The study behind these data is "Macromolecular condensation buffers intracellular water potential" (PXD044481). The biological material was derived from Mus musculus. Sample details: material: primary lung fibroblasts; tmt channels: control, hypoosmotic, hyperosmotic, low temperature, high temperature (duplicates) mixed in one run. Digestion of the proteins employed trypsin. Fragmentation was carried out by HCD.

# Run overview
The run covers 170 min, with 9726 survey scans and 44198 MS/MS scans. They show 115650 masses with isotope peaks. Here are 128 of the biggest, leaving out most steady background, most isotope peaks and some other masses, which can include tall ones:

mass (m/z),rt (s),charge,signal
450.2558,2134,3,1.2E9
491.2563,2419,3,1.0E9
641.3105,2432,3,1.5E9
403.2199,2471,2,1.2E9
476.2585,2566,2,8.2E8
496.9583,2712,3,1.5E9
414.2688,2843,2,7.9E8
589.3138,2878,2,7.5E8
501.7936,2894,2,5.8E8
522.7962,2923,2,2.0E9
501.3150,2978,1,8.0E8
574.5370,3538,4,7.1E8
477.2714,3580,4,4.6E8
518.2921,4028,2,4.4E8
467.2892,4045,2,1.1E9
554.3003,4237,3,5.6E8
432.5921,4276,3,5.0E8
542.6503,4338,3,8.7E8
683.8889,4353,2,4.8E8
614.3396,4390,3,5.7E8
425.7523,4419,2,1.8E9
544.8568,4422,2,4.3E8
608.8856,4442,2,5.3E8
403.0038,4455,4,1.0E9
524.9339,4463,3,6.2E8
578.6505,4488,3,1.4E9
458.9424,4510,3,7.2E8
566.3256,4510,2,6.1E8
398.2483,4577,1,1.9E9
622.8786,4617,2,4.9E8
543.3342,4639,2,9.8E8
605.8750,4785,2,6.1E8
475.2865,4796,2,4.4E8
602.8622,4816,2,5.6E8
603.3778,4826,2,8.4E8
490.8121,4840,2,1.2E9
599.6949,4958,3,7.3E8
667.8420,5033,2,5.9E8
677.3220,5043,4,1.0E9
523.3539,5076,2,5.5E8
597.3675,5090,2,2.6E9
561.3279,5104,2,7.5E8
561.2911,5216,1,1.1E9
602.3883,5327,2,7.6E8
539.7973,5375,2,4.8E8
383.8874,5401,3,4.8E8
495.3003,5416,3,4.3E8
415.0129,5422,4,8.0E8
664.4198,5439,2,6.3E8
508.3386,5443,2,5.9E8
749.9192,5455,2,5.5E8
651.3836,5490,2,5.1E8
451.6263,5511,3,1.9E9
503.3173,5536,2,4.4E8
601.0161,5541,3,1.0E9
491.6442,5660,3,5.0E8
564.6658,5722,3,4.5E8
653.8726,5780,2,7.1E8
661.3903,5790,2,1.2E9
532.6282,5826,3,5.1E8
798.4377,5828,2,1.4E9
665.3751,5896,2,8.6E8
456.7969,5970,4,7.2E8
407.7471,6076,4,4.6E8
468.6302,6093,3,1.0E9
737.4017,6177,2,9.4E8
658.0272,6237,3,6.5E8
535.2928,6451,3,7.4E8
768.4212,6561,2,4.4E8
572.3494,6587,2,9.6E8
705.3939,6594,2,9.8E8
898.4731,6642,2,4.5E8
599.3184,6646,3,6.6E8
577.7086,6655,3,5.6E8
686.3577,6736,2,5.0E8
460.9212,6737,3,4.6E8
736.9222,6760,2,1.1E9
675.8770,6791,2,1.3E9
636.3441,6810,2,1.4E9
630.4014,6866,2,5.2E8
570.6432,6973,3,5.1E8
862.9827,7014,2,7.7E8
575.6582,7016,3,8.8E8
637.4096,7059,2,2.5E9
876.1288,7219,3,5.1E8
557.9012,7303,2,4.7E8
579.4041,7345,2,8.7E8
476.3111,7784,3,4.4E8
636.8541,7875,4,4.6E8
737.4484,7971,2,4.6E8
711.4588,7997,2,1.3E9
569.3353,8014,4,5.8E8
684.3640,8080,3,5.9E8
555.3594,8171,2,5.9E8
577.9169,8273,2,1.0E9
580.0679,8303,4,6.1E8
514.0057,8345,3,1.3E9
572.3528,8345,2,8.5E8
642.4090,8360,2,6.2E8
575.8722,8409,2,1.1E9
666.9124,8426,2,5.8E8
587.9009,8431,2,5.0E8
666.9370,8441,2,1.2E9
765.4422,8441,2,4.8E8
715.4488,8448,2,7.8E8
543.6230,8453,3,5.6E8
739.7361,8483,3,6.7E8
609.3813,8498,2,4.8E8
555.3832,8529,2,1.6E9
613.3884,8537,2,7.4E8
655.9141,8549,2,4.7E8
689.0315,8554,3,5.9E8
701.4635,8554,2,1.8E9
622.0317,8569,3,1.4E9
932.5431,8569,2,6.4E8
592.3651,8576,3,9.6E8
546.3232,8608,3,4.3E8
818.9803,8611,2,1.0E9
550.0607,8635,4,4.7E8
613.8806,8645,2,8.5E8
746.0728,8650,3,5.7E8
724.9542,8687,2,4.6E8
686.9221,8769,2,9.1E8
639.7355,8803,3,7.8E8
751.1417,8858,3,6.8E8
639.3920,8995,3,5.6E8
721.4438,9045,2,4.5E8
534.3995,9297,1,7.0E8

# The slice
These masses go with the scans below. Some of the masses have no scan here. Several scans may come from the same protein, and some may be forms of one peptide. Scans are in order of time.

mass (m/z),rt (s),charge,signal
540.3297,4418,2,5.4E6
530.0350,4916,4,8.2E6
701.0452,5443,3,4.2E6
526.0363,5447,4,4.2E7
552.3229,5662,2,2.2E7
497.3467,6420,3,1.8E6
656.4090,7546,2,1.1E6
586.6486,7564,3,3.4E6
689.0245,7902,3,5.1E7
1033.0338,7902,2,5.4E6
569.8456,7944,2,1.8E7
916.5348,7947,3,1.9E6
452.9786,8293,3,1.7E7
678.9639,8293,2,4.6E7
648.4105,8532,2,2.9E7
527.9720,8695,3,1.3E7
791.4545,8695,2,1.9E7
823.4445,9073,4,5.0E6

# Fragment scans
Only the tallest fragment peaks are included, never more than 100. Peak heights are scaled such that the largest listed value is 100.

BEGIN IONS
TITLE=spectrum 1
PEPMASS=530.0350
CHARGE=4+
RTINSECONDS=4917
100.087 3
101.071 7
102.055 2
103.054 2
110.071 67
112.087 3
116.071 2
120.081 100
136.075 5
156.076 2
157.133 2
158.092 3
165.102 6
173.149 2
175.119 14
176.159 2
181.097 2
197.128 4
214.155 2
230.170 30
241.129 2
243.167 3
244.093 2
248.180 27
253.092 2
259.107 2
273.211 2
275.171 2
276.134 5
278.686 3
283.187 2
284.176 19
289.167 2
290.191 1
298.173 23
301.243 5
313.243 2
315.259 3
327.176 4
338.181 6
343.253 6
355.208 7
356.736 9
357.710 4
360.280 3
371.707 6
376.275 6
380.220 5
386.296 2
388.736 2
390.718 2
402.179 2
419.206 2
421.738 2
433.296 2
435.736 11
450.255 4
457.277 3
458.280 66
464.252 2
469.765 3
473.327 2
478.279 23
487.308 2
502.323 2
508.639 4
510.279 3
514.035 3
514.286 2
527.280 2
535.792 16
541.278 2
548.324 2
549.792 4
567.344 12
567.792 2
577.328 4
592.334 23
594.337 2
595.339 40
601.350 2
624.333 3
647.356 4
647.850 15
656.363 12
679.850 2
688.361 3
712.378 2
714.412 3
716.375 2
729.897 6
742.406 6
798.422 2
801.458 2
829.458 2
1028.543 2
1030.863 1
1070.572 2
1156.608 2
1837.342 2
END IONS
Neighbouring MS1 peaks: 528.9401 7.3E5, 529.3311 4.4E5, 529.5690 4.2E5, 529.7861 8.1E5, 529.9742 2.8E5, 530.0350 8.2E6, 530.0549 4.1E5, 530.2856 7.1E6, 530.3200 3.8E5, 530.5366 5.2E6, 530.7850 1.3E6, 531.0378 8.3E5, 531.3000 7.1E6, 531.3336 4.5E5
Interpreted peaks:
* 101.071 = immonium Q
* 102.055 = immonium E
* 110.071 = immonium H
* 112.087 = immonium R-NH3
* 120.081 = immonium F
* 158.092 = y1-NH3
* 175.119 = y1
* 230.170 = tag ion
* 244.093 = int(NE)
* 253.092 = int(DH)
* 276.134 = int(FQ)
* 289.167 = b3-H2O^2+
* 298.173 = b3^2+
* 315.259 = a1
* 343.253 = b1
* 355.208 = y3-CH4SO
* 356.736 = y4-CH4SO^2+
* 371.707 = b4^2+
* 380.220 = y4-NH3^2+
* 388.736 = y4^2+
* 402.179 = y3-NH3
* 419.206 = y3
* 435.736 = b5^2+
* 458.280 = b2
* 478.279 = y6-CH4SO^2+
* 487.308 = int(EK(tmt))
* 510.279 = y6^2+
* 514.035 = precursor-CH4SO^4+
* 514.286 = precursor-CH4SO^4+ isotope
* 535.792 = y7-CH4SO^2+
* 541.278 = b7-NH3^2+
* 549.792 = b7^2+
* 567.344 = a3
* 567.792 = y7^2+
* 577.328 = b3-H2O
* 592.334 = y8-CH4SO^2+
* 595.339 = b3
* 601.350 = int(NEK(tmt))
* 624.333 = y8^2+
* 656.363 = y9-CH4SO^2+
* 679.850 = y9-NH3^2+
* 688.361 = y9^2+
* 714.412 = a4
* 716.375 = int(DNEK(tmt))
* 742.406 = b4
* 1070.572 = y7-CH4SO
Peptide call: (tmt)-IDHFQLDNEK(tmt)PM(ox)R (99%)

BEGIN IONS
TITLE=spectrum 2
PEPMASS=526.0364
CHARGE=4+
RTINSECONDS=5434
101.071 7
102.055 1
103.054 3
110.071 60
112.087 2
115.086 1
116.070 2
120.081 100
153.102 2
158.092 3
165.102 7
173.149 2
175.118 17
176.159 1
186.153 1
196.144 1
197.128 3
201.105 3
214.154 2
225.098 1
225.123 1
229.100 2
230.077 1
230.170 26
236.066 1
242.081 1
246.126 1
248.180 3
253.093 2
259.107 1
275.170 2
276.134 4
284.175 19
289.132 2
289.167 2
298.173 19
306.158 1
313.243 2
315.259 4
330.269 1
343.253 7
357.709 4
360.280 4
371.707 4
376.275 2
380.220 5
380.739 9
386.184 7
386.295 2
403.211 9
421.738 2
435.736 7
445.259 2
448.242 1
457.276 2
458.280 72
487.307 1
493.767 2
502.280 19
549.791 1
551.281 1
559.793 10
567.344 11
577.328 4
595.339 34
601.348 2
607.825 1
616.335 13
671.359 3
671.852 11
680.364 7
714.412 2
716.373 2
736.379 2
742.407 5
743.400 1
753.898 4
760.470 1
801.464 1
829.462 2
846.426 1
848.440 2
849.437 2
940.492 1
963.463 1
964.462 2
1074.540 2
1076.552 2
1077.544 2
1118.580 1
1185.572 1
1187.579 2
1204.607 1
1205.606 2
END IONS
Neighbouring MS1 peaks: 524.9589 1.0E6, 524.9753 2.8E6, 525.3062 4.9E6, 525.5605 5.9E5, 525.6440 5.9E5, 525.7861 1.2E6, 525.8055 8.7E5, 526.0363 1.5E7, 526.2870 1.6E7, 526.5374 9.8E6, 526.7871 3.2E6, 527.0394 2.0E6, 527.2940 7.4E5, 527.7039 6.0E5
Relative to scan 1, this peptide measures about 15.99 Da lighter. The peaks in common include scan 1's b2, b3, b3^2+, b4, b4^2+, b5^2+, b7^2+ and y1. Moved by the same mass, divided by the ion's charge: scan 1's y3 to 403.211, y4^2+ to 380.739, y6^2+ to 502.280, y7^2+ to 559.793, y8^2+ to 616.335.
Interpreted peaks:
* 101.071 = immonium Q
* 102.055 = immonium E
* 110.071 = immonium H
* 112.087 = immonium R-NH3
* 120.081 = immonium F
* 158.092 = y1-NH3
* 175.118 = y1
* 201.105 = int(PM-CO)
* 225.098 = int(DH-CO)
* 229.100 = int(PM)
* 230.077 = int(DN)
* 230.170 = tag ion
* 253.093 = int(DH)
* 276.134 = int(FQ)
* 289.132 = y2-NH3
* 289.167 = b3-H2O^2+
* 298.173 = b3^2+
* 306.158 = y2
* 315.259 = a1
* 343.253 = b1
* 371.707 = b4^2+
* 380.739 = y4^2+
* 386.184 = y3-NH3
* 403.211 = y3
* 435.736 = b5^2+
* 445.259 = y5^2+
* 458.280 = b2
* 487.307 = int(EK(tmt))
* 493.767 = y6-NH3^2+
* 502.280 = y6^2+
* 549.791 = b7^2+
* 551.281 = y7-NH3^2+
* 559.793 = y7^2+
* 567.344 = a3
* 577.328 = b3-H2O
* 595.339 = b3
* 601.348 = int(NEK(tmt))
* 607.825 = y8-NH3^2+
* 616.335 = y8^2+
* 671.359 = y9-H2O^2+
* 671.852 = y9-NH3^2+
* 680.364 = y9^2+
* 714.412 = a4
* 716.373 = int(DNEK(tmt))
* 742.407 = b4
* 753.898 = y10^2+
* 760.470 = y4
* 1118.580 = y7
Peptide call: (tmt)-IDHFQLDNEK(tmt)PMR (99%)

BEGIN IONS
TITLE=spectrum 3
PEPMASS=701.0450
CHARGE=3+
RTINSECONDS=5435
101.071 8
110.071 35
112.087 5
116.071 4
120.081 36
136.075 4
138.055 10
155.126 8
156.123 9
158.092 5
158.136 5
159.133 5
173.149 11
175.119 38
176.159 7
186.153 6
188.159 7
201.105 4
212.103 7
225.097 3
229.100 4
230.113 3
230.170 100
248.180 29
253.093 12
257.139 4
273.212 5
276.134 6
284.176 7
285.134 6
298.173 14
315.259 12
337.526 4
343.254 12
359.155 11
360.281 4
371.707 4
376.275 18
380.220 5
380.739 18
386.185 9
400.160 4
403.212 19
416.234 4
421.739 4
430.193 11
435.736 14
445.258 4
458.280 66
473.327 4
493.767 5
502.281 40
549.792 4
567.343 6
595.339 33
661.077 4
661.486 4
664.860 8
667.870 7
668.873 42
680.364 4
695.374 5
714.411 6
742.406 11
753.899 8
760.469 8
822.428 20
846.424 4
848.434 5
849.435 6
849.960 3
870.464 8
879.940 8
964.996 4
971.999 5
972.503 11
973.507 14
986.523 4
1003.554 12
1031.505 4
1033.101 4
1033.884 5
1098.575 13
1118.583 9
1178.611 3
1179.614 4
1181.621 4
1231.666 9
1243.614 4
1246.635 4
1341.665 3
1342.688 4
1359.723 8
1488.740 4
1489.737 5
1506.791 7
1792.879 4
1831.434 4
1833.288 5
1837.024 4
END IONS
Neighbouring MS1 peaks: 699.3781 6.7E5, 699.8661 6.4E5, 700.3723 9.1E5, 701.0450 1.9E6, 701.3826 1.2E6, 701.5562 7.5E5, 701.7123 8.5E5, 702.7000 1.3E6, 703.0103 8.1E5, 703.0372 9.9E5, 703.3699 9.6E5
Same neutral mass as scan 2, at another charge and at about the same time. The peaks in common include that scan's y3, y4, y4^2+, y5^2+, y6^2+, y7, y9^2+ and y10^2+.
Interpreted peaks:
* 101.071 = immonium Q
* 110.071 = immonium H
* 112.087 = immonium R-NH3
* 120.081 = immonium F
* 158.092 = y1-NH3
* 175.119 = y1
* 201.105 = int(PM-CO)
* 225.097 = int(DH-CO)
* 229.100 = int(PM)
* 230.170 = tag ion
* 253.093 = int(DH)
* 257.139 = int(HF-CO)
* 276.134 = int(FQ)
* 285.134 = int(HF)
* 298.173 = b3^2+
* 315.259 = a1
* 343.254 = b1
* 371.707 = b4^2+
* 380.739 = y4^2+
* 386.185 = y3-NH3
* 400.160 = int(DHF)
* 403.212 = y3
* 435.736 = b5^2+
* 445.258 = y5^2+
* 458.280 = b2
* 493.767 = y6-NH3^2+
* 502.281 = y6^2+
* 549.792 = b7^2+
* 567.343 = a3
* 595.339 = b3
* 680.364 = y9^2+
* 695.374 = precursor-NH3^3+
* 714.411 = a4
* 742.406 = b4
* 753.899 = y10^2+
* 760.469 = y4
* 822.428 = y11^2+
* 849.960 = b10^2+
* 870.464 = b5
* 879.940 = y12^2+
* 986.523 = y6-NH3
* 1003.554 = y6
* 1098.575 = b7
* 1118.583 = y7
* 1231.666 = y8
* 1341.665 = b9
* 1342.688 = y9-NH3
* 1359.723 = y9
* 1506.791 = y10
Peptide call: (tmt)-IDHFQLDNEK(tmt)PMR (99%)

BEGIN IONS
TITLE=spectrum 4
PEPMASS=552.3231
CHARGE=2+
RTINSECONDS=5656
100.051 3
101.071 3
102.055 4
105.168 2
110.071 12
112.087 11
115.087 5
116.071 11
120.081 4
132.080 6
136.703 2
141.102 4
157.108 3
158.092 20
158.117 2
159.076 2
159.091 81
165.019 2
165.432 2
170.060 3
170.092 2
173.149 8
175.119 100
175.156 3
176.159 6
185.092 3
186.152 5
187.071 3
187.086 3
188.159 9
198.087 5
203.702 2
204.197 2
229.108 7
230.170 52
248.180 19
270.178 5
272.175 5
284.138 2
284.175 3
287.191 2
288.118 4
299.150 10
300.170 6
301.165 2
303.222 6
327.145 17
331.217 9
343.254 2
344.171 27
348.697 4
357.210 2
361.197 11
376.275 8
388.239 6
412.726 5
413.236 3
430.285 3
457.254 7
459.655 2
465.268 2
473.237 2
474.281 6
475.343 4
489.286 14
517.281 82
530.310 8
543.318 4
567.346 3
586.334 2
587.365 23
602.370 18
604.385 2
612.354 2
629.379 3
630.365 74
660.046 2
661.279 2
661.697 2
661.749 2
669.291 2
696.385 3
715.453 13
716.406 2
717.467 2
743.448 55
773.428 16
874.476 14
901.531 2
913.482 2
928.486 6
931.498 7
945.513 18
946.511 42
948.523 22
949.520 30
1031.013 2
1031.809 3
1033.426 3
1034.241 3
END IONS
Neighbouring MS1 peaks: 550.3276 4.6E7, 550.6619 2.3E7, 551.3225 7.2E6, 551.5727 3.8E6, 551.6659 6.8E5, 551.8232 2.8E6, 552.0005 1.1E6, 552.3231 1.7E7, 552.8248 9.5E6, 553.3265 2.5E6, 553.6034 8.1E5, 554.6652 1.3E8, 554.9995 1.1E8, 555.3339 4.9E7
Interpreted peaks:
* 102.055 = immonium E
* 112.087 = immonium R-NH3
* 157.108 = y1-H2O
* 158.092 = y1-NH3
* 159.076 = int(GE-CO)
* 159.091 = immonium W
* 175.119 = y1
* 187.071 = int(GE)
* 230.170 = tag ion
* 272.175 = int(LW-CO)
* 300.170 = int(LW)
* 303.222 = a1
* 331.217 = b1
* 344.171 = y2-NH3
* 361.197 = y2
* 388.239 = b2
* 413.236 = int(GEIL)
* 457.254 = y3-NH3
* 474.281 = y3
* 489.286 = a3
* 517.281 = b3
* 543.318 = precursor-H2O^2+
* 587.365 = y4
* 602.370 = a4
* 612.354 = b4-H2O
* 630.365 = b4
* 715.453 = a5
* 716.406 = y5
* 743.448 = b5
* 773.428 = y6
Peptide call: (tmt)-TGEILWR (99%)
Probably co-isolated: (tmt)-LSHEQLLEVK(tmt)/3 at m/z 552.00, with y1 376.275, b2 430.285, y2 475.343, b3 567.346, y3 604.385, b4 696.385, y4 717.467

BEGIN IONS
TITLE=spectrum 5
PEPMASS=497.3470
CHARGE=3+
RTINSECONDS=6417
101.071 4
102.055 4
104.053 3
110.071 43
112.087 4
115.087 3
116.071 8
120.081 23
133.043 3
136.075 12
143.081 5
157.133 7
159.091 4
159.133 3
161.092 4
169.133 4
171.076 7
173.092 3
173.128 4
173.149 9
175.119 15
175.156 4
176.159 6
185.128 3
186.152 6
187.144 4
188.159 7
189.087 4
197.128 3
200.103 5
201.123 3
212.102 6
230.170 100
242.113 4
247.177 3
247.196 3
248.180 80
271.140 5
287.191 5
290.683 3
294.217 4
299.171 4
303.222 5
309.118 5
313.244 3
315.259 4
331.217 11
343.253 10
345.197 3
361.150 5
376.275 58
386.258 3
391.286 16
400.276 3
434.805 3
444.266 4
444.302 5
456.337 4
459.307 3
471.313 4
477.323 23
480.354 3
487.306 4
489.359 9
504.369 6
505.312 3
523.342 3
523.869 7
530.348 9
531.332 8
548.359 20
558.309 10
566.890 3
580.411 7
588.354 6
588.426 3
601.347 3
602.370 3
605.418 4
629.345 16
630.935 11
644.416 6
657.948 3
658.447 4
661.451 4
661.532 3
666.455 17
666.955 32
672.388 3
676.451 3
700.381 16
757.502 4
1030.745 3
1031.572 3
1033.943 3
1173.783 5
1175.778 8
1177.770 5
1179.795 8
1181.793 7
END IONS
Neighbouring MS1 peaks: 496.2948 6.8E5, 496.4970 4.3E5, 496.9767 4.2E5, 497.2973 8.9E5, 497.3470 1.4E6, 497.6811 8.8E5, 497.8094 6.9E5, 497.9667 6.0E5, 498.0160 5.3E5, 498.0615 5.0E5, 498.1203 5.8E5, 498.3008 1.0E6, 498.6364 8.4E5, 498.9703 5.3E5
Interpreted peaks:
* 230.170 = tag ion
* 303.222 = a1
* 331.217 = b1
* 376.275 = y1
* 444.302 = b2
* 480.354 = y4^2+
* 523.869 = y5^2+
* 531.332 = b3
* 580.411 = y6^2+
* 644.416 = b4
* 757.502 = b5
Peptide call: (tmt)-TLSLLK(tmt)K(tmt) (85%) or anything else (15%)

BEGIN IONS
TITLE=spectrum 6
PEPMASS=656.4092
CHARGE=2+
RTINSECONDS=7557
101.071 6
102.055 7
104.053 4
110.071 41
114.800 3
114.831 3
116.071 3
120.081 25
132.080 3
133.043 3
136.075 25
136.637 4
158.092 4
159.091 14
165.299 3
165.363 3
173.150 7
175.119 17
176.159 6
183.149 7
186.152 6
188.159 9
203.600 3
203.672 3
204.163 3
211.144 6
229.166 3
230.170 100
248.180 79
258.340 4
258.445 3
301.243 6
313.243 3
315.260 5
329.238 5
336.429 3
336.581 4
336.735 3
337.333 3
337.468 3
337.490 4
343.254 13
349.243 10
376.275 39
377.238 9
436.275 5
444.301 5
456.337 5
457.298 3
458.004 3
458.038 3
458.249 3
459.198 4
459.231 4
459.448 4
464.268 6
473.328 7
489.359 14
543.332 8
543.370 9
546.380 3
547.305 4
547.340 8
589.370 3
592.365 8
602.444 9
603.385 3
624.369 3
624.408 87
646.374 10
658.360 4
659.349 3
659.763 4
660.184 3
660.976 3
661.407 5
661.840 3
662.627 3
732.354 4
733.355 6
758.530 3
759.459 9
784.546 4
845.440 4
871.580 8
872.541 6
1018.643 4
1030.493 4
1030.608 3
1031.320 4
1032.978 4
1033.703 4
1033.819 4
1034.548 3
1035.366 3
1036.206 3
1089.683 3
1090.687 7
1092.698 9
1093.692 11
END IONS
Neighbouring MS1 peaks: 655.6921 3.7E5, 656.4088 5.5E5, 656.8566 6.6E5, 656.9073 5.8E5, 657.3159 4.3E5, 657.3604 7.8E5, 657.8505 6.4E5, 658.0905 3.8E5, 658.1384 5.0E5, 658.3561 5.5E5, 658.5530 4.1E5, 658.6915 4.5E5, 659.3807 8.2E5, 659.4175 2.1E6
Interpreted peaks:
* 104.053 = immonium M
* 120.081 = immonium F
* 230.170 = tag ion
* 349.243 = a1
* 376.275 = y1
* 377.238 = b1
* 436.275 = a2
* 464.268 = b2
* 489.359 = y2
* 547.305 = b3-CH4SO
* 602.444 = y3
* 624.408 = precursor-CH4SO^2+
* 646.374 = b4-CH4SO
* 759.459 = b5-CH4SO
* 784.546 = y5-CH4SO
* 871.580 = y6-CH4SO
* 872.541 = b6-CH4SO
Peptide call: (tmt)-FSM(ox)VLLK(tmt) (90%)

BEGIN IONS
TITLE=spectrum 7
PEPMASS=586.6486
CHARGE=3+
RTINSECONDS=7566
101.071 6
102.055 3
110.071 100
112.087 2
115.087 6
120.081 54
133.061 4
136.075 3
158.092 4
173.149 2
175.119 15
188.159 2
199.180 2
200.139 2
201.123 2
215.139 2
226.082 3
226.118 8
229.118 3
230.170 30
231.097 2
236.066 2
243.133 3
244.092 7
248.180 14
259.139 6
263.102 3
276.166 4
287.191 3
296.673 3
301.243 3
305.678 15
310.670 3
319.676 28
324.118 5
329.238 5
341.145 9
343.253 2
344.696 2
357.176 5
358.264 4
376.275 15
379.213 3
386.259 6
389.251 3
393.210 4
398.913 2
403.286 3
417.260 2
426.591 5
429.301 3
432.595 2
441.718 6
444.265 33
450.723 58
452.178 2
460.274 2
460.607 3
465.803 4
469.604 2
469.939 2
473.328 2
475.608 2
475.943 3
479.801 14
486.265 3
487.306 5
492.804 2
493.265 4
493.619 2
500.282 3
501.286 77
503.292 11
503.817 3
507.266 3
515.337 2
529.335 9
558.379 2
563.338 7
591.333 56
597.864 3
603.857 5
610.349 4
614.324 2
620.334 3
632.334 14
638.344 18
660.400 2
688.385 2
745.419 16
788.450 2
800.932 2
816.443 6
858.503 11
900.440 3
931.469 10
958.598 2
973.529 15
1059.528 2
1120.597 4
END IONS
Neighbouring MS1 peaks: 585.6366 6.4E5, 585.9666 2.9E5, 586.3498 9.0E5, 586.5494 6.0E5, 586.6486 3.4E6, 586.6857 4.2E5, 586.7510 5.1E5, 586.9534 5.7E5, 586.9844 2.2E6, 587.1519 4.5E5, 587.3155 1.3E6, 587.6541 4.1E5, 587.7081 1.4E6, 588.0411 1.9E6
Interpreted peaks:
* 102.055 = immonium E
* 110.071 = immonium H
* 112.087 = immonium R-NH3
* 120.081 = immonium F
* 158.092 = y1-NH3
* 175.119 = y1
* 201.123 = int(DI-CO)
* 215.139 = int(LT)
* 226.082 = int(EN-H2O)
* 229.118 = int(DI)
* 230.170 = tag ion
* 243.133 = int(IE)
* 244.092 = int(EN)
* 259.139 = y2-NH3
* 263.102 = int(FD)
* 276.166 = y2
* 287.191 = b1
* 310.670 = b4-H2O^2+
* 319.676 = b4^2+
* 357.176 = int(IEN)
* 358.264 = a2
* 386.259 = b2
* 389.251 = y3
* 393.210 = b5^2+
* 441.718 = b6-H2O^2+
* 450.723 = b6^2+
* 486.265 = y4-NH3
* 501.286 = b3
* 503.292 = y4
* 507.266 = b7^2+
* 610.349 = a4
* 614.324 = y5-H2O
* 620.334 = b4-H2O
* 632.334 = y5
* 638.344 = b4
* 745.419 = y6
* 858.503 = y7
* 900.440 = b6
* 973.529 = y8
* 1120.597 = y9
Peptide call: (tmt)-GVDHFDIIENLTR (99%)

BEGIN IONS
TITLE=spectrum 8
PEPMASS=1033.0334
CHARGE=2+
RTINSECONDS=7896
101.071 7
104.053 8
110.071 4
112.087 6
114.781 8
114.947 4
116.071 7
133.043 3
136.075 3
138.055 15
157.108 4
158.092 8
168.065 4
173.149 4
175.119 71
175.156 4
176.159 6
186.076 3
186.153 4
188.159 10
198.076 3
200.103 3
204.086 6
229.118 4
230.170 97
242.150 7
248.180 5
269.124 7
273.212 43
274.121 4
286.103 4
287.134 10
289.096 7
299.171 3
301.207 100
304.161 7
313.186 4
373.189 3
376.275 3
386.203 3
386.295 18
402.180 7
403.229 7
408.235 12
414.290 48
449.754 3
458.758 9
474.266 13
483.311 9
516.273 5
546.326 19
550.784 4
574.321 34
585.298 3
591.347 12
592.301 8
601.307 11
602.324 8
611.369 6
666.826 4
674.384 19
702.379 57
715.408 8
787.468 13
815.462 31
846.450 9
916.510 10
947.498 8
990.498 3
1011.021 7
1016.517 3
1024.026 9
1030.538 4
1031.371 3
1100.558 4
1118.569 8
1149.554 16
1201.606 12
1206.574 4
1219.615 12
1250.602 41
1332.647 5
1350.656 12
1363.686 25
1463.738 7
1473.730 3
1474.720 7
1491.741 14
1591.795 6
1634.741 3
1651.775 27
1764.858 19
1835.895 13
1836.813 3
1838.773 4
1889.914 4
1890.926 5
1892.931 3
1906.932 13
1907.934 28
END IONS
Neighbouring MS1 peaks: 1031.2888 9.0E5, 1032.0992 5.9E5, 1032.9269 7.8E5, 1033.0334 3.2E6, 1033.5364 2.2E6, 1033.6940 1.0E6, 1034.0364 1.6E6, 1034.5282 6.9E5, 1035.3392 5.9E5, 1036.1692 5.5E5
Interpreted peaks:
* 101.071 = immonium Q
* 104.053 = immonium M
* 112.087 = immonium R-NH3
* 133.043 = immonium C(cam)
* 157.108 = y1-H2O
* 158.092 = y1-NH3
* 175.119 = y1
* 200.103 = int(QA)
* 229.118 = int(VE)
* 230.170 = tag ion
* 242.150 = int(QI)
* 273.212 = a1
* 274.121 = int(LC(cam))
* 287.134 = y2-NH3
* 289.096 = int(C(cam)Q)
* 299.171 = int(QAV)
* 301.207 = b1
* 304.161 = y2
* 313.186 = int(LQA)
* 373.189 = int(MLQ)
* 386.203 = y3-NH3
* 386.295 = a2
* 402.180 = int(LC(cam)Q)
* 403.229 = y3
* 414.290 = b2
* 474.266 = y4
* 546.326 = a3
* 574.321 = b3
* 585.298 = y5-NH3
* 602.324 = y5
* 674.384 = a4
* 702.379 = b4
* 715.408 = y6
* 787.468 = a5
* 815.462 = b5
* 846.450 = y7
* 916.510 = b6
* 947.498 = y8
* 1016.517 = y9-H2O
* 1024.026 = precursor-H2O^2+
* 1100.558 = b8-H2O
* 1118.569 = b8
* 1149.554 = y10
* 1201.606 = b9-H2O
* 1219.615 = b9
* 1250.602 = y11
* 1332.647 = b10-H2O
* 1350.656 = b10
* 1363.686 = y12
* 1463.738 = b11
* 1473.730 = y13-H2O
* 1474.720 = y13-NH3
* 1491.741 = y13
* 1591.795 = b12
* 1634.741 = y14-NH3
* 1651.775 = y14
* 1764.858 = y15
Peptide call: (tmt)-ALC(cam)QITDSTMLQAVER (99%)

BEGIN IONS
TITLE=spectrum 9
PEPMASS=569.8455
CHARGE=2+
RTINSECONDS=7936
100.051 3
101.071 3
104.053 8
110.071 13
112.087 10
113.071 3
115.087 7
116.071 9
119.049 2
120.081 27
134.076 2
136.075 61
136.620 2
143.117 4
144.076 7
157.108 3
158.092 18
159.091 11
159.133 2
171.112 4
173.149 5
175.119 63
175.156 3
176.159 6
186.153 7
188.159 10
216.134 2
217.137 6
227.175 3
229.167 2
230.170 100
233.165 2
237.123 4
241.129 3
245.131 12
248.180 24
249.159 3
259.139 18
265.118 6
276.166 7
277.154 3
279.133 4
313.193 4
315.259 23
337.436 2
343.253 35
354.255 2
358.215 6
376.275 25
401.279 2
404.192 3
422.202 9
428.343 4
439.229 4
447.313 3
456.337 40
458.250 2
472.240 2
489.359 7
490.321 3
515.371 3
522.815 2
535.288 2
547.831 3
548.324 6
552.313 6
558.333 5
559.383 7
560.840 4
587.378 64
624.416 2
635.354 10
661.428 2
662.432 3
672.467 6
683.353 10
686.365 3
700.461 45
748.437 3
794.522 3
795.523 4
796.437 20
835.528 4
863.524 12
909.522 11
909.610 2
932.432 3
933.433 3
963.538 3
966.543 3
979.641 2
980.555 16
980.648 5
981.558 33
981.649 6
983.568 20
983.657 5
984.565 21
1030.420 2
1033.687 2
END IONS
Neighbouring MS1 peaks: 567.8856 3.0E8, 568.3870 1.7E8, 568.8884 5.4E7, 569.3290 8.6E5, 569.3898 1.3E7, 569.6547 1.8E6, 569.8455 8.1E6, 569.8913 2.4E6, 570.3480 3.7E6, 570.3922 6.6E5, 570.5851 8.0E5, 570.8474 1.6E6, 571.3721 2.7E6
Interpreted peaks:
* 104.053 = immonium M
* 112.087 = immonium R-NH3
* 136.075 = immonium Y
* 157.108 = y1-H2O
* 158.092 = y1-NH3
* 175.119 = y1
* 217.137 = int(LM-CO)
* 230.170 = tag ion
* 237.123 = int(YT-CO)
* 245.131 = int(LM)
* 249.159 = int(LY-CO)
* 259.139 = y2-NH3
* 265.118 = int(YT)
* 276.166 = y2
* 277.154 = int(LY)
* 315.259 = a1
* 343.253 = b1
* 358.215 = int(LML)
* 422.202 = y3-NH3
* 428.343 = a2
* 439.229 = y3
* 456.337 = b2
* 535.288 = y4-NH3
* 552.313 = y4
* 559.383 = a3
* 560.840 = precursor-H2O^2+
* 587.378 = b3
* 672.467 = a4
* 683.353 = y5
* 700.461 = b4
* 796.437 = y6
* 835.528 = a5
* 863.524 = b5
Peptide call: (tmt)-LLMLYTR (99%)

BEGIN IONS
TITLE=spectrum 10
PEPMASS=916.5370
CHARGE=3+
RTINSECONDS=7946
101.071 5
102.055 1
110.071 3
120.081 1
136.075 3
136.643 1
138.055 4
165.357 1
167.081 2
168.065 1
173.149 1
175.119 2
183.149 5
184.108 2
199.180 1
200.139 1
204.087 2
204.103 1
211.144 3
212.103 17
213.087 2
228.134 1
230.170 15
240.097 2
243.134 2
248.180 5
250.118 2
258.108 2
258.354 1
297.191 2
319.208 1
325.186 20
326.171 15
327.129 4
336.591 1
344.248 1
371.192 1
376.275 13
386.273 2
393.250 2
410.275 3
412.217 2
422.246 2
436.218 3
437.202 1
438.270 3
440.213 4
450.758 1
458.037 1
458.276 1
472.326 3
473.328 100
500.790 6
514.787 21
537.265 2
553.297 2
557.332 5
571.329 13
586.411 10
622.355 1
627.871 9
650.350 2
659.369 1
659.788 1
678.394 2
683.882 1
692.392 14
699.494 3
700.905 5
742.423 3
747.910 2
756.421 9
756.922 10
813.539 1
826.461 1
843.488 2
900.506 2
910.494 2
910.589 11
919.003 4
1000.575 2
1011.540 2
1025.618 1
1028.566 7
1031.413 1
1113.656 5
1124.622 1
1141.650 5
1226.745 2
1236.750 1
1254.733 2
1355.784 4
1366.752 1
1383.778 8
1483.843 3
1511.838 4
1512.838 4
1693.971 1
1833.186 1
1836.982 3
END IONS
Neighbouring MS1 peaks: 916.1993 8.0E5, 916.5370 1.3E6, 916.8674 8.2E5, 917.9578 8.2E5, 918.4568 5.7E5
Interpreted peaks:
* 101.071 = immonium Q
* 102.055 = immonium E
* 183.149 = int(PL-CO)
* 184.108 = int(PN-CO)
* 200.139 = int(NL-CO)
* 211.144 = int(PL)
* 212.103 = int(PN)
* 213.087 = int(DP)
* 228.134 = int(NL)
* 230.170 = tag ion
* 240.097 = int(EQ-H2O)
* 243.134 = int(LE)
* 258.108 = int(EQ)
* 325.186 = int(PNL)
* 326.171 = int(PLD)
* 327.129 = int(DPN)
* 371.192 = int(LEQ)
* 376.275 = y1
* 386.273 = b1
* 422.246 = b5^2+
* 438.270 = int(PNLI)
* 440.213 = int(LDPN)
* 450.758 = b6^2+
* 473.328 = y2
* 514.787 = b7^2+
* 537.265 = int(PLDPN)
* 571.329 = b8^2+
* 586.411 = y3
* 627.871 = b9^2+
* 650.350 = int(PLDPNL)
* 683.882 = b10-NH3^2+
* 692.392 = b10^2+
* 699.494 = y4
* 747.910 = b11-NH3^2+
* 756.421 = b11^2+
* 756.922 = b11^2+ isotope
* 813.539 = y5
* 826.461 = b5-NH3
* 843.488 = b5
* 900.506 = b6
* 910.494 = b14-NH3^2+
* 910.589 = y6
* 919.003 = b14^2+
* 1000.575 = a7
* 1011.540 = b7-NH3
* 1025.618 = y7
* 1028.566 = b7
* 1113.656 = a8
* 1124.622 = y18^2+
* 1141.650 = b8
* 1226.745 = a9
* 1254.733 = b9
* 1355.784 = a10
* 1366.752 = b10-NH3
* 1383.778 = b10
* 1483.843 = a11
* 1511.838 = b11
* 1512.838 = b11 isotope
Peptide call: (tmt)-RITNEGQILEQPLDPNLIPK(tmt) isolated at M+1 (99%)

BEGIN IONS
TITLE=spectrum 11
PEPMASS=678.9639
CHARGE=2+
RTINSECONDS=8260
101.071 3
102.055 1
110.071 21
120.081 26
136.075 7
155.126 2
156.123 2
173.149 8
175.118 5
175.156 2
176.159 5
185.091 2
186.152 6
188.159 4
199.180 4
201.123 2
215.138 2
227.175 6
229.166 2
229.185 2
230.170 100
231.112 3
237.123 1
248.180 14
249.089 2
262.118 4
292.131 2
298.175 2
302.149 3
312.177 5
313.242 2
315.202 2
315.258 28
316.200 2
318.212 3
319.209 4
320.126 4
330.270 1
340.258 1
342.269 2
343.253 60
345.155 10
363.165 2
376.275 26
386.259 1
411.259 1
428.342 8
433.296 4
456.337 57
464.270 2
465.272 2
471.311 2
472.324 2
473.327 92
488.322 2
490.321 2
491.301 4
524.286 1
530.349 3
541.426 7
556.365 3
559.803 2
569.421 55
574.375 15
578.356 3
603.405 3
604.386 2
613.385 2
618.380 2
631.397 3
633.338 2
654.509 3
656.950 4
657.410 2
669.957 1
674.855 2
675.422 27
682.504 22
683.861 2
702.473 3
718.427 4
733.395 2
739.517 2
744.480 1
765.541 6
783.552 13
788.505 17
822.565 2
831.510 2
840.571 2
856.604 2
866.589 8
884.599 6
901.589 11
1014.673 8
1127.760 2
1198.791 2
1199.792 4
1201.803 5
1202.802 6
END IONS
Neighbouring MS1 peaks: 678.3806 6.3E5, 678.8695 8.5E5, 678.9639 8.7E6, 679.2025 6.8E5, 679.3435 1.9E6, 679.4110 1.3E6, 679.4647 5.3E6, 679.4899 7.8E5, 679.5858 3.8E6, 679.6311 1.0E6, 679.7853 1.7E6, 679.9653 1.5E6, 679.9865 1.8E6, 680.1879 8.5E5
Interpreted peaks:
* 199.180 = int(LL-CO)
* 215.138 = int(IT)
* 227.175 = int(LL)
* 230.170 = tag ion
* 315.258 = a1
* 340.258 = int(LLI)
* 343.253 = b1
* 376.275 = y1
* 428.342 = a2
* 456.337 = b2
* 473.327 = y2
* 541.426 = a3
* 556.365 = y3-H2O
* 569.421 = b3
* 574.375 = y3
* 654.509 = a4
* 657.410 = y4-H2O
* 669.957 = precursor-H2O^2+
* 675.422 = y4
* 682.504 = b4
* 765.541 = b5-H2O
* 783.552 = b5
* 788.505 = y5
* 856.604 = a6
* 866.589 = b6-H2O
* 884.599 = b6
* 901.589 = y6
* 1014.673 = y7
Peptide call: (tmt)-LLLITTPK(tmt) (99%)

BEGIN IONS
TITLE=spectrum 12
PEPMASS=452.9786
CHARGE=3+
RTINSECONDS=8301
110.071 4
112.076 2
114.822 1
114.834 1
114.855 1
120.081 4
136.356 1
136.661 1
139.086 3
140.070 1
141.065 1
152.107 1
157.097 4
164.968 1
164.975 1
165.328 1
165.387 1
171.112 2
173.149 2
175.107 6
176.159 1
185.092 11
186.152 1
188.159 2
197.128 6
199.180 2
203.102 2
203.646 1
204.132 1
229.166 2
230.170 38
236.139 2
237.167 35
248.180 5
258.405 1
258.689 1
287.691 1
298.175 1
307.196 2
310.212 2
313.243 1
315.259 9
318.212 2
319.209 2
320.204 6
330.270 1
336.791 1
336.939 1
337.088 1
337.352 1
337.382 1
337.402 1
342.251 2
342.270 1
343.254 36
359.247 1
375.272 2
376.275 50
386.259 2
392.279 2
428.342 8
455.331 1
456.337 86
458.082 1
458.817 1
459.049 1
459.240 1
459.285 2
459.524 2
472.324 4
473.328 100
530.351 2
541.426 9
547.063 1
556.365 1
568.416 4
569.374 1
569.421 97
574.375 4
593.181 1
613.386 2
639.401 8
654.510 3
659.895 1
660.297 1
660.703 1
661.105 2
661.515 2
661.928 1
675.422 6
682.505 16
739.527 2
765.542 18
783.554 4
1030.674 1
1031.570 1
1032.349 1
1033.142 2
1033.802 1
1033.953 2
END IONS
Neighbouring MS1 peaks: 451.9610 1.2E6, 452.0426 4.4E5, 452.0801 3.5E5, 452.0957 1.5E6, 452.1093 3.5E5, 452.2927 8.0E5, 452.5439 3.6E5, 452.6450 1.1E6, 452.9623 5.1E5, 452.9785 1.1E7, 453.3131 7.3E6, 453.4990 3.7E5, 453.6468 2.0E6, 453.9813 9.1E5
The same neutral mass as scan 11, at another charge. Recurring here: that scan's b2, b3, b4, b5, y1, y2, y3 and y4.
Interpreted peaks:
* 175.107 = int(TT-CO)
* 185.092 = int(TT-H2O)
* 203.102 = int(TT)
* 230.170 = tag ion
* 237.167 = y2^2+
* 287.691 = y3^2+
* 315.259 = a1
* 343.254 = b1
* 359.247 = y1-NH3
* 376.275 = y1
* 428.342 = a2
* 456.337 = b2
* 473.328 = y2
* 541.426 = a3
* 556.365 = y3-H2O
* 569.421 = b3
* 574.375 = y3
* 654.510 = a4
* 675.422 = y4
* 682.505 = b4
* 765.542 = b5-H2O
* 783.554 = b5
Peptide call: (tmt)-LLLITTPK(tmt) (99%)

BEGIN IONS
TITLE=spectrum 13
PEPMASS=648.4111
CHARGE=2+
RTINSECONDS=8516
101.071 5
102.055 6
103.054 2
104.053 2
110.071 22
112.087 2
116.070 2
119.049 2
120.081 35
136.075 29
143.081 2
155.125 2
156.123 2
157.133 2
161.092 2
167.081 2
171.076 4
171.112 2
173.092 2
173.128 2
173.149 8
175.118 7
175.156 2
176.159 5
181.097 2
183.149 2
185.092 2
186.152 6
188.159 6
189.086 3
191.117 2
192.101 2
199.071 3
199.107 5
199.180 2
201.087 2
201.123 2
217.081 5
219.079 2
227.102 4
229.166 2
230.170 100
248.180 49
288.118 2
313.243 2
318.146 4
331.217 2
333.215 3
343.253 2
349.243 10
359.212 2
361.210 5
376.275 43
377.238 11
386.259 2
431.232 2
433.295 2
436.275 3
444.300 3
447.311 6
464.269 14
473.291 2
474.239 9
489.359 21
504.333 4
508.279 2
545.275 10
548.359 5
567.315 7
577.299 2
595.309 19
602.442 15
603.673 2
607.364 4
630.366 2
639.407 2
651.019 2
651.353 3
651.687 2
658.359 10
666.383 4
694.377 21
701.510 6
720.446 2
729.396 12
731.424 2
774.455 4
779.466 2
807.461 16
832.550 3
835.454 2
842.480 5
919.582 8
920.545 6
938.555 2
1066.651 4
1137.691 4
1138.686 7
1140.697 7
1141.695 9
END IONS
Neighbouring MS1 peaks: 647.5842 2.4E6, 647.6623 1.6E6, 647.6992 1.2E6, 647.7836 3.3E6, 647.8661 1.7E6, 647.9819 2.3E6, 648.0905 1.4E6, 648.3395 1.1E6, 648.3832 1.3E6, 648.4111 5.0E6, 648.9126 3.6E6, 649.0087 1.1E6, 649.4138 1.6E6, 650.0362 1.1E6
Compared with scan 6, this peptide measures about 16.00 Da lighter. Shared peaks include that scan's b1, b2, y1, y2 and y3.
Interpreted peaks:
* 104.053 = immonium M
* 120.081 = immonium F
* 230.170 = tag ion
* 318.146 = int(SMV)
* 349.243 = a1
* 376.275 = y1
* 377.238 = b1
* 431.232 = int(SMVL)
* 436.275 = a2
* 464.269 = b2
* 489.359 = y2
* 567.315 = a3
* 577.299 = b3-H2O
* 595.309 = b3
* 602.442 = y3
* 639.407 = precursor-H2O^2+
* 666.383 = a4
* 694.377 = b4
* 701.510 = y4
* 779.466 = a5
* 807.461 = b5
* 832.550 = y5
* 919.582 = y6
* 920.545 = b6
Peptide call: (tmt)-FSMVLLK(tmt) (99%)

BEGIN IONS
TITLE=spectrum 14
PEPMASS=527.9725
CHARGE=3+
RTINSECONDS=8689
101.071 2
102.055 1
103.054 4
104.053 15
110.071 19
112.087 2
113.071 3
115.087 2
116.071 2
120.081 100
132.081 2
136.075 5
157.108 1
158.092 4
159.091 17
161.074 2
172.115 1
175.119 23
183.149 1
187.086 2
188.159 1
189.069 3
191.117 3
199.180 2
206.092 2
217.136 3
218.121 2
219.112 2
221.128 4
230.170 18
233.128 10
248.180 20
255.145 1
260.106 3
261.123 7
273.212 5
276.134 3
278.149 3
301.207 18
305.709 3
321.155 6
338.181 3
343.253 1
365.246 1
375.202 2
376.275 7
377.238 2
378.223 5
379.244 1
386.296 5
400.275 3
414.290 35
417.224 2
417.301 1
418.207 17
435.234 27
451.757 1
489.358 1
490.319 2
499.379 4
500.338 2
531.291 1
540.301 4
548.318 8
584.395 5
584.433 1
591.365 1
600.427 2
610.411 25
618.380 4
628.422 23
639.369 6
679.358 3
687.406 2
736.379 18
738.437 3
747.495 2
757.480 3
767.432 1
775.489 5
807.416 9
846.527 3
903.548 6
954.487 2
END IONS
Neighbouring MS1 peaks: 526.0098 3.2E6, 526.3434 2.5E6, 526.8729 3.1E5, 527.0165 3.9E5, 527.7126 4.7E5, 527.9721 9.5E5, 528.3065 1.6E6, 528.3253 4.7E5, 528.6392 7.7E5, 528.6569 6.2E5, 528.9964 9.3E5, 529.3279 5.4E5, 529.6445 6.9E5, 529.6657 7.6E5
Interpreted peaks:
* 104.053 = immonium M
* 112.087 = immonium R-NH3
* 120.081 = immonium F
* 136.075 = immonium Y
* 157.108 = y1-H2O
* 158.092 = y1-NH3
* 161.074 = int(GM-CO)
* 175.119 = y1
* 189.069 = int(GM)
* 191.117 = int(FA-CO)
* 218.121 = y3^2+
* 219.112 = int(FA)
* 230.170 = tag ion
* 233.128 = int(PY-CO)
* 260.106 = int(AGM)
* 261.123 = int(PY)
* 273.212 = a1
* 276.134 = int(FAG)
* 301.207 = b1
* 321.155 = y2-NH3
* 338.181 = y2
* 386.296 = a2
* 414.290 = b2
* 417.224 = y3-H2O
* 418.207 = y3-NH3
* 435.234 = y3
* 499.379 = a3
* 531.291 = y4-NH3
* 548.318 = y4
* 600.427 = a4
* 610.411 = b4-H2O
* 628.422 = b4
* 679.358 = y5
* 736.379 = y6
* 747.495 = a5
* 757.480 = b5-H2O
* 775.489 = b5
* 807.416 = y7
* 846.527 = b6
* 903.548 = b7
* 954.487 = y8
Peptide call: (tmt)-ALITFAGMIPYR (99%)

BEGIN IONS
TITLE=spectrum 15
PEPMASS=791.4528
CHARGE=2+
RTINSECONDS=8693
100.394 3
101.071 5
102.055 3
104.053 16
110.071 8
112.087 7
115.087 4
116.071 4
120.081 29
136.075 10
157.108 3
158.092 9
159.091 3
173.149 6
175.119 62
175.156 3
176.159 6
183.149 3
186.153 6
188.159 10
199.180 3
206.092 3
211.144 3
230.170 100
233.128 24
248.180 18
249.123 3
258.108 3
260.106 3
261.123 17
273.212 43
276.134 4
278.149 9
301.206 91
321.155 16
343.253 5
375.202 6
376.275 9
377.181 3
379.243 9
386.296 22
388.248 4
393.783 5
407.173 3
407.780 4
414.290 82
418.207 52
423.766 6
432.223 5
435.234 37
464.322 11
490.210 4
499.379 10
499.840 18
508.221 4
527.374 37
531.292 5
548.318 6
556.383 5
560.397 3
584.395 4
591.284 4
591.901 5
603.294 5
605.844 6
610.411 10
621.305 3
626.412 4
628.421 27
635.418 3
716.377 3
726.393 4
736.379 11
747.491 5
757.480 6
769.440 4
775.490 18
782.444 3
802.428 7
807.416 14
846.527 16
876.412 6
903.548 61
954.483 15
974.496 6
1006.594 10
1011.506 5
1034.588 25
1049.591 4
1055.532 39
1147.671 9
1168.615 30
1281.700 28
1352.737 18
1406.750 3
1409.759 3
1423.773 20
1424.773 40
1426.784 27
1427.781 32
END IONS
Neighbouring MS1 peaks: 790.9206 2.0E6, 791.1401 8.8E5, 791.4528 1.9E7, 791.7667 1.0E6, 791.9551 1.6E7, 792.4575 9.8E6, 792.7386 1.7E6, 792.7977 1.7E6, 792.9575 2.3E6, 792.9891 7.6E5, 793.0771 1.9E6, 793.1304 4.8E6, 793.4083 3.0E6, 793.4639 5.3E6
Same neutral mass as scan 14, in a different charge state and at about the same time. Shared peaks include that scan's b6, b7, y1, y3, y4, y6, y7 and y8.
Interpreted peaks:
* 104.053 = immonium M
* 112.087 = immonium R-NH3
* 120.081 = immonium F
* 136.075 = immonium Y
* 157.108 = y1-H2O
* 158.092 = y1-NH3
* 175.119 = y1
* 183.149 = int(IP-CO)
* 211.144 = int(IP)
* 230.170 = tag ion
* 233.128 = int(PY-CO)
* 249.123 = int(TF)
* 260.106 = int(AGM)
* 261.123 = int(PY)
* 273.212 = a1
* 276.134 = int(FAG)
* 301.206 = b1
* 321.155 = y2-NH3
* 377.181 = int(TFAG)
* 386.296 = a2
* 407.173 = int(FAGM)
* 414.290 = b2
* 418.207 = y3-NH3
* 435.234 = y3
* 499.379 = a3
* 527.374 = b3
* 531.292 = y4-NH3
* 548.318 = y4
* 610.411 = b4-H2O
* 628.421 = b4
* 736.379 = y6
* 747.491 = a5
* 757.480 = b5-H2O
* 775.490 = b5
* 782.444 = precursor-H2O^2+
* 807.416 = y7
* 846.527 = b6
* 903.548 = b7
* 954.483 = y8
* 1006.594 = a8
* 1034.588 = b8
* 1055.532 = y9
* 1147.671 = b9
* 1168.615 = y10
* 1281.700 = y11
Peptide call: (tmt)-ALITFAGMIPYR (99%)

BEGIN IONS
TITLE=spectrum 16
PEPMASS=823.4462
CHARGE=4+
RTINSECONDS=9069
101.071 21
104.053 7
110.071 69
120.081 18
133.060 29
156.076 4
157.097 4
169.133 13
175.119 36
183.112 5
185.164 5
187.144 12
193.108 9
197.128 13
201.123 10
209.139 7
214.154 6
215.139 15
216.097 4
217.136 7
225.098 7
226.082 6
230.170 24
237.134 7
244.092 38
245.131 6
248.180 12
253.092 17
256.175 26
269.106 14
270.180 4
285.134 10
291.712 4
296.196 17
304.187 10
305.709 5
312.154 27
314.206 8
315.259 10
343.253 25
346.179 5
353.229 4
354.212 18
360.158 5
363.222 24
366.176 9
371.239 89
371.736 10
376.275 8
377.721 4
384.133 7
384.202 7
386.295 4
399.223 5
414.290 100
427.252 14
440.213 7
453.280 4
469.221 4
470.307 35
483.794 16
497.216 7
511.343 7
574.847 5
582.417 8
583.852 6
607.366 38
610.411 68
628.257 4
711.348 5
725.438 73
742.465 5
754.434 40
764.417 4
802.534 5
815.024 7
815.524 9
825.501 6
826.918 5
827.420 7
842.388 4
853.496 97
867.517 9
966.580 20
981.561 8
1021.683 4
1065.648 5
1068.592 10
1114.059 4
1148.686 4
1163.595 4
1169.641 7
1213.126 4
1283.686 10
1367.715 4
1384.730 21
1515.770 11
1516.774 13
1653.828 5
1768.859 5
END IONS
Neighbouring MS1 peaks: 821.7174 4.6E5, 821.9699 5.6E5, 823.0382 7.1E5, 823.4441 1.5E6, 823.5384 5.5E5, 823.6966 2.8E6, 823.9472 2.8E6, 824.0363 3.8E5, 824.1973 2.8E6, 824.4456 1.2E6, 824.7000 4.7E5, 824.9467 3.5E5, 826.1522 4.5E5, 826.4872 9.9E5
Interpreted peaks:
* 101.071 = immonium Q
* 104.053 = immonium M
* 110.071 = immonium H
* 120.081 = immonium F
* 169.133 = int(PV-CO)
* 175.119 = y1
* 183.112 = int(VT-H2O)
* 187.144 = int(TL-CO)
* 197.128 = int(PV)
* 201.123 = int(VT)
* 209.139 = int(HV-CO)
* 215.139 = int(TL)
* 216.097 = int(TN)
* 217.136 = int(LM-CO)
* 225.098 = int(DH-CO)
* 230.170 = tag ion
* 237.134 = int(HV)
* 244.092 = int(DQ)
* 245.131 = int(LM)
* 253.092 = int(DH)
* 256.175 = y2-H2O
* 269.106 = int(HM)
* 285.134 = int(FH)
* 296.196 = int(VPV)
* 304.187 = y5^2+
* 312.154 = int(PVD)
* 314.206 = int(IVT)
* 315.259 = a1
* 343.253 = b1
* 346.179 = int(TLM)
* 353.229 = y3-H2O
* 354.212 = y3-NH3
* 360.158 = int(MLD)
* 366.176 = int(LDH)
* 371.239 = y3
* 377.721 = y6^2+
* 384.133 = int(DHM)
* 384.202 = int(FHV)
* 386.295 = a2
* 414.290 = b2
* 440.213 = int(PVDQ)
* 453.280 = y4-NH3
* 470.307 = y4
* 497.216 = int(MLDH)
* 511.343 = b3
* 582.417 = a4
* 607.366 = y5
* 610.411 = b4
* 725.438 = b5
* 754.434 = y6
* 825.501 = a6
* 826.918 = y14^2+
* 827.420 = y14^2+ isotope
* 853.496 = b6
* 867.517 = y7
* 966.580 = b7
* 981.561 = y8
* 1065.648 = b8
* 1068.592 = y9
* 1148.686 = b9-H2O
* 1169.641 = y10
* 1283.686 = y11
* 1367.715 = y12-NH3
* 1384.730 = y12
* 1515.770 = y13
* 1516.774 = y13 isotope
Peptide call: (tmt)-IAPVDQIVTLMLDHMTNTSNIFHVPVR (99%)

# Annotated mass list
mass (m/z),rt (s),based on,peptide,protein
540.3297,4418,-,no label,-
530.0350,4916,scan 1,(tmt)-IDHFQLDNEK(tmt)PM(ox)R,Ccdc80
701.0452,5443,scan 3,(tmt)-IDHFQLDNEK(tmt)PMR,Ccdc80
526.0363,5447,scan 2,(tmt)-IDHFQLDNEK(tmt)PMR,Ccdc80
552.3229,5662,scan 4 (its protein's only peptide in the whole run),(tmt)-TGEILWR,Emc1 (rests on one peptide)
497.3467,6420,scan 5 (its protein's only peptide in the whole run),(tmt)-TLSLLK(tmt)K(tmt),Kri1 (rests on one peptide)
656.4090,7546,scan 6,(tmt)-FSM(ox)VLLK(tmt),Ccdc80
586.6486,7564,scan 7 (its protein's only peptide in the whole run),(tmt)-GVDHFDIIENLTR,Afmid (rests on one peptide)
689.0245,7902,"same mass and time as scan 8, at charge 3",(tmt)-ALC(cam)QITDSTMLQAVER,Copg1
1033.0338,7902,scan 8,(tmt)-ALC(cam)QITDSTMLQAVER,Copg1
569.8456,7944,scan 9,(tmt)-LLMLYTR,Nup93
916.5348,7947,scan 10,(tmt)-RITNEGQILEQPLDPNLIPK(tmt) isolated at M+1,Ccdc80
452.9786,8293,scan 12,(tmt)-LLLITTPK(tmt),Ccdc80
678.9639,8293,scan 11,(tmt)-LLLITTPK(tmt),Ccdc80
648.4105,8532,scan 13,(tmt)-FSMVLLK(tmt),Ccdc80
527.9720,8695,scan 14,(tmt)-ALITFAGMIPYR,Nup93
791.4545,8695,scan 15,(tmt)-ALITFAGMIPYR,Nup93
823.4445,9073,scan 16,(tmt)-IAPVDQIVTLMLDHMTNTSNIFHVPVR,Tkfc

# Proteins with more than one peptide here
- Scans 1, 2, 3, 6, 10, 11, 12 and 13: 4 peptides of Coiled-coil domain-containing protein 80 (Ccdc80, Q8R2G6). These scans cover residues 202-221, 233-239, 624-631 and 672-684 of its 949 residues.
- Scans 9, 14 and 15: 2 peptides of Nuclear pore complex protein Nup93 (Nup93, Q8BJ71). These scans cover residues 531-537 and 791-802 of its 819 residues.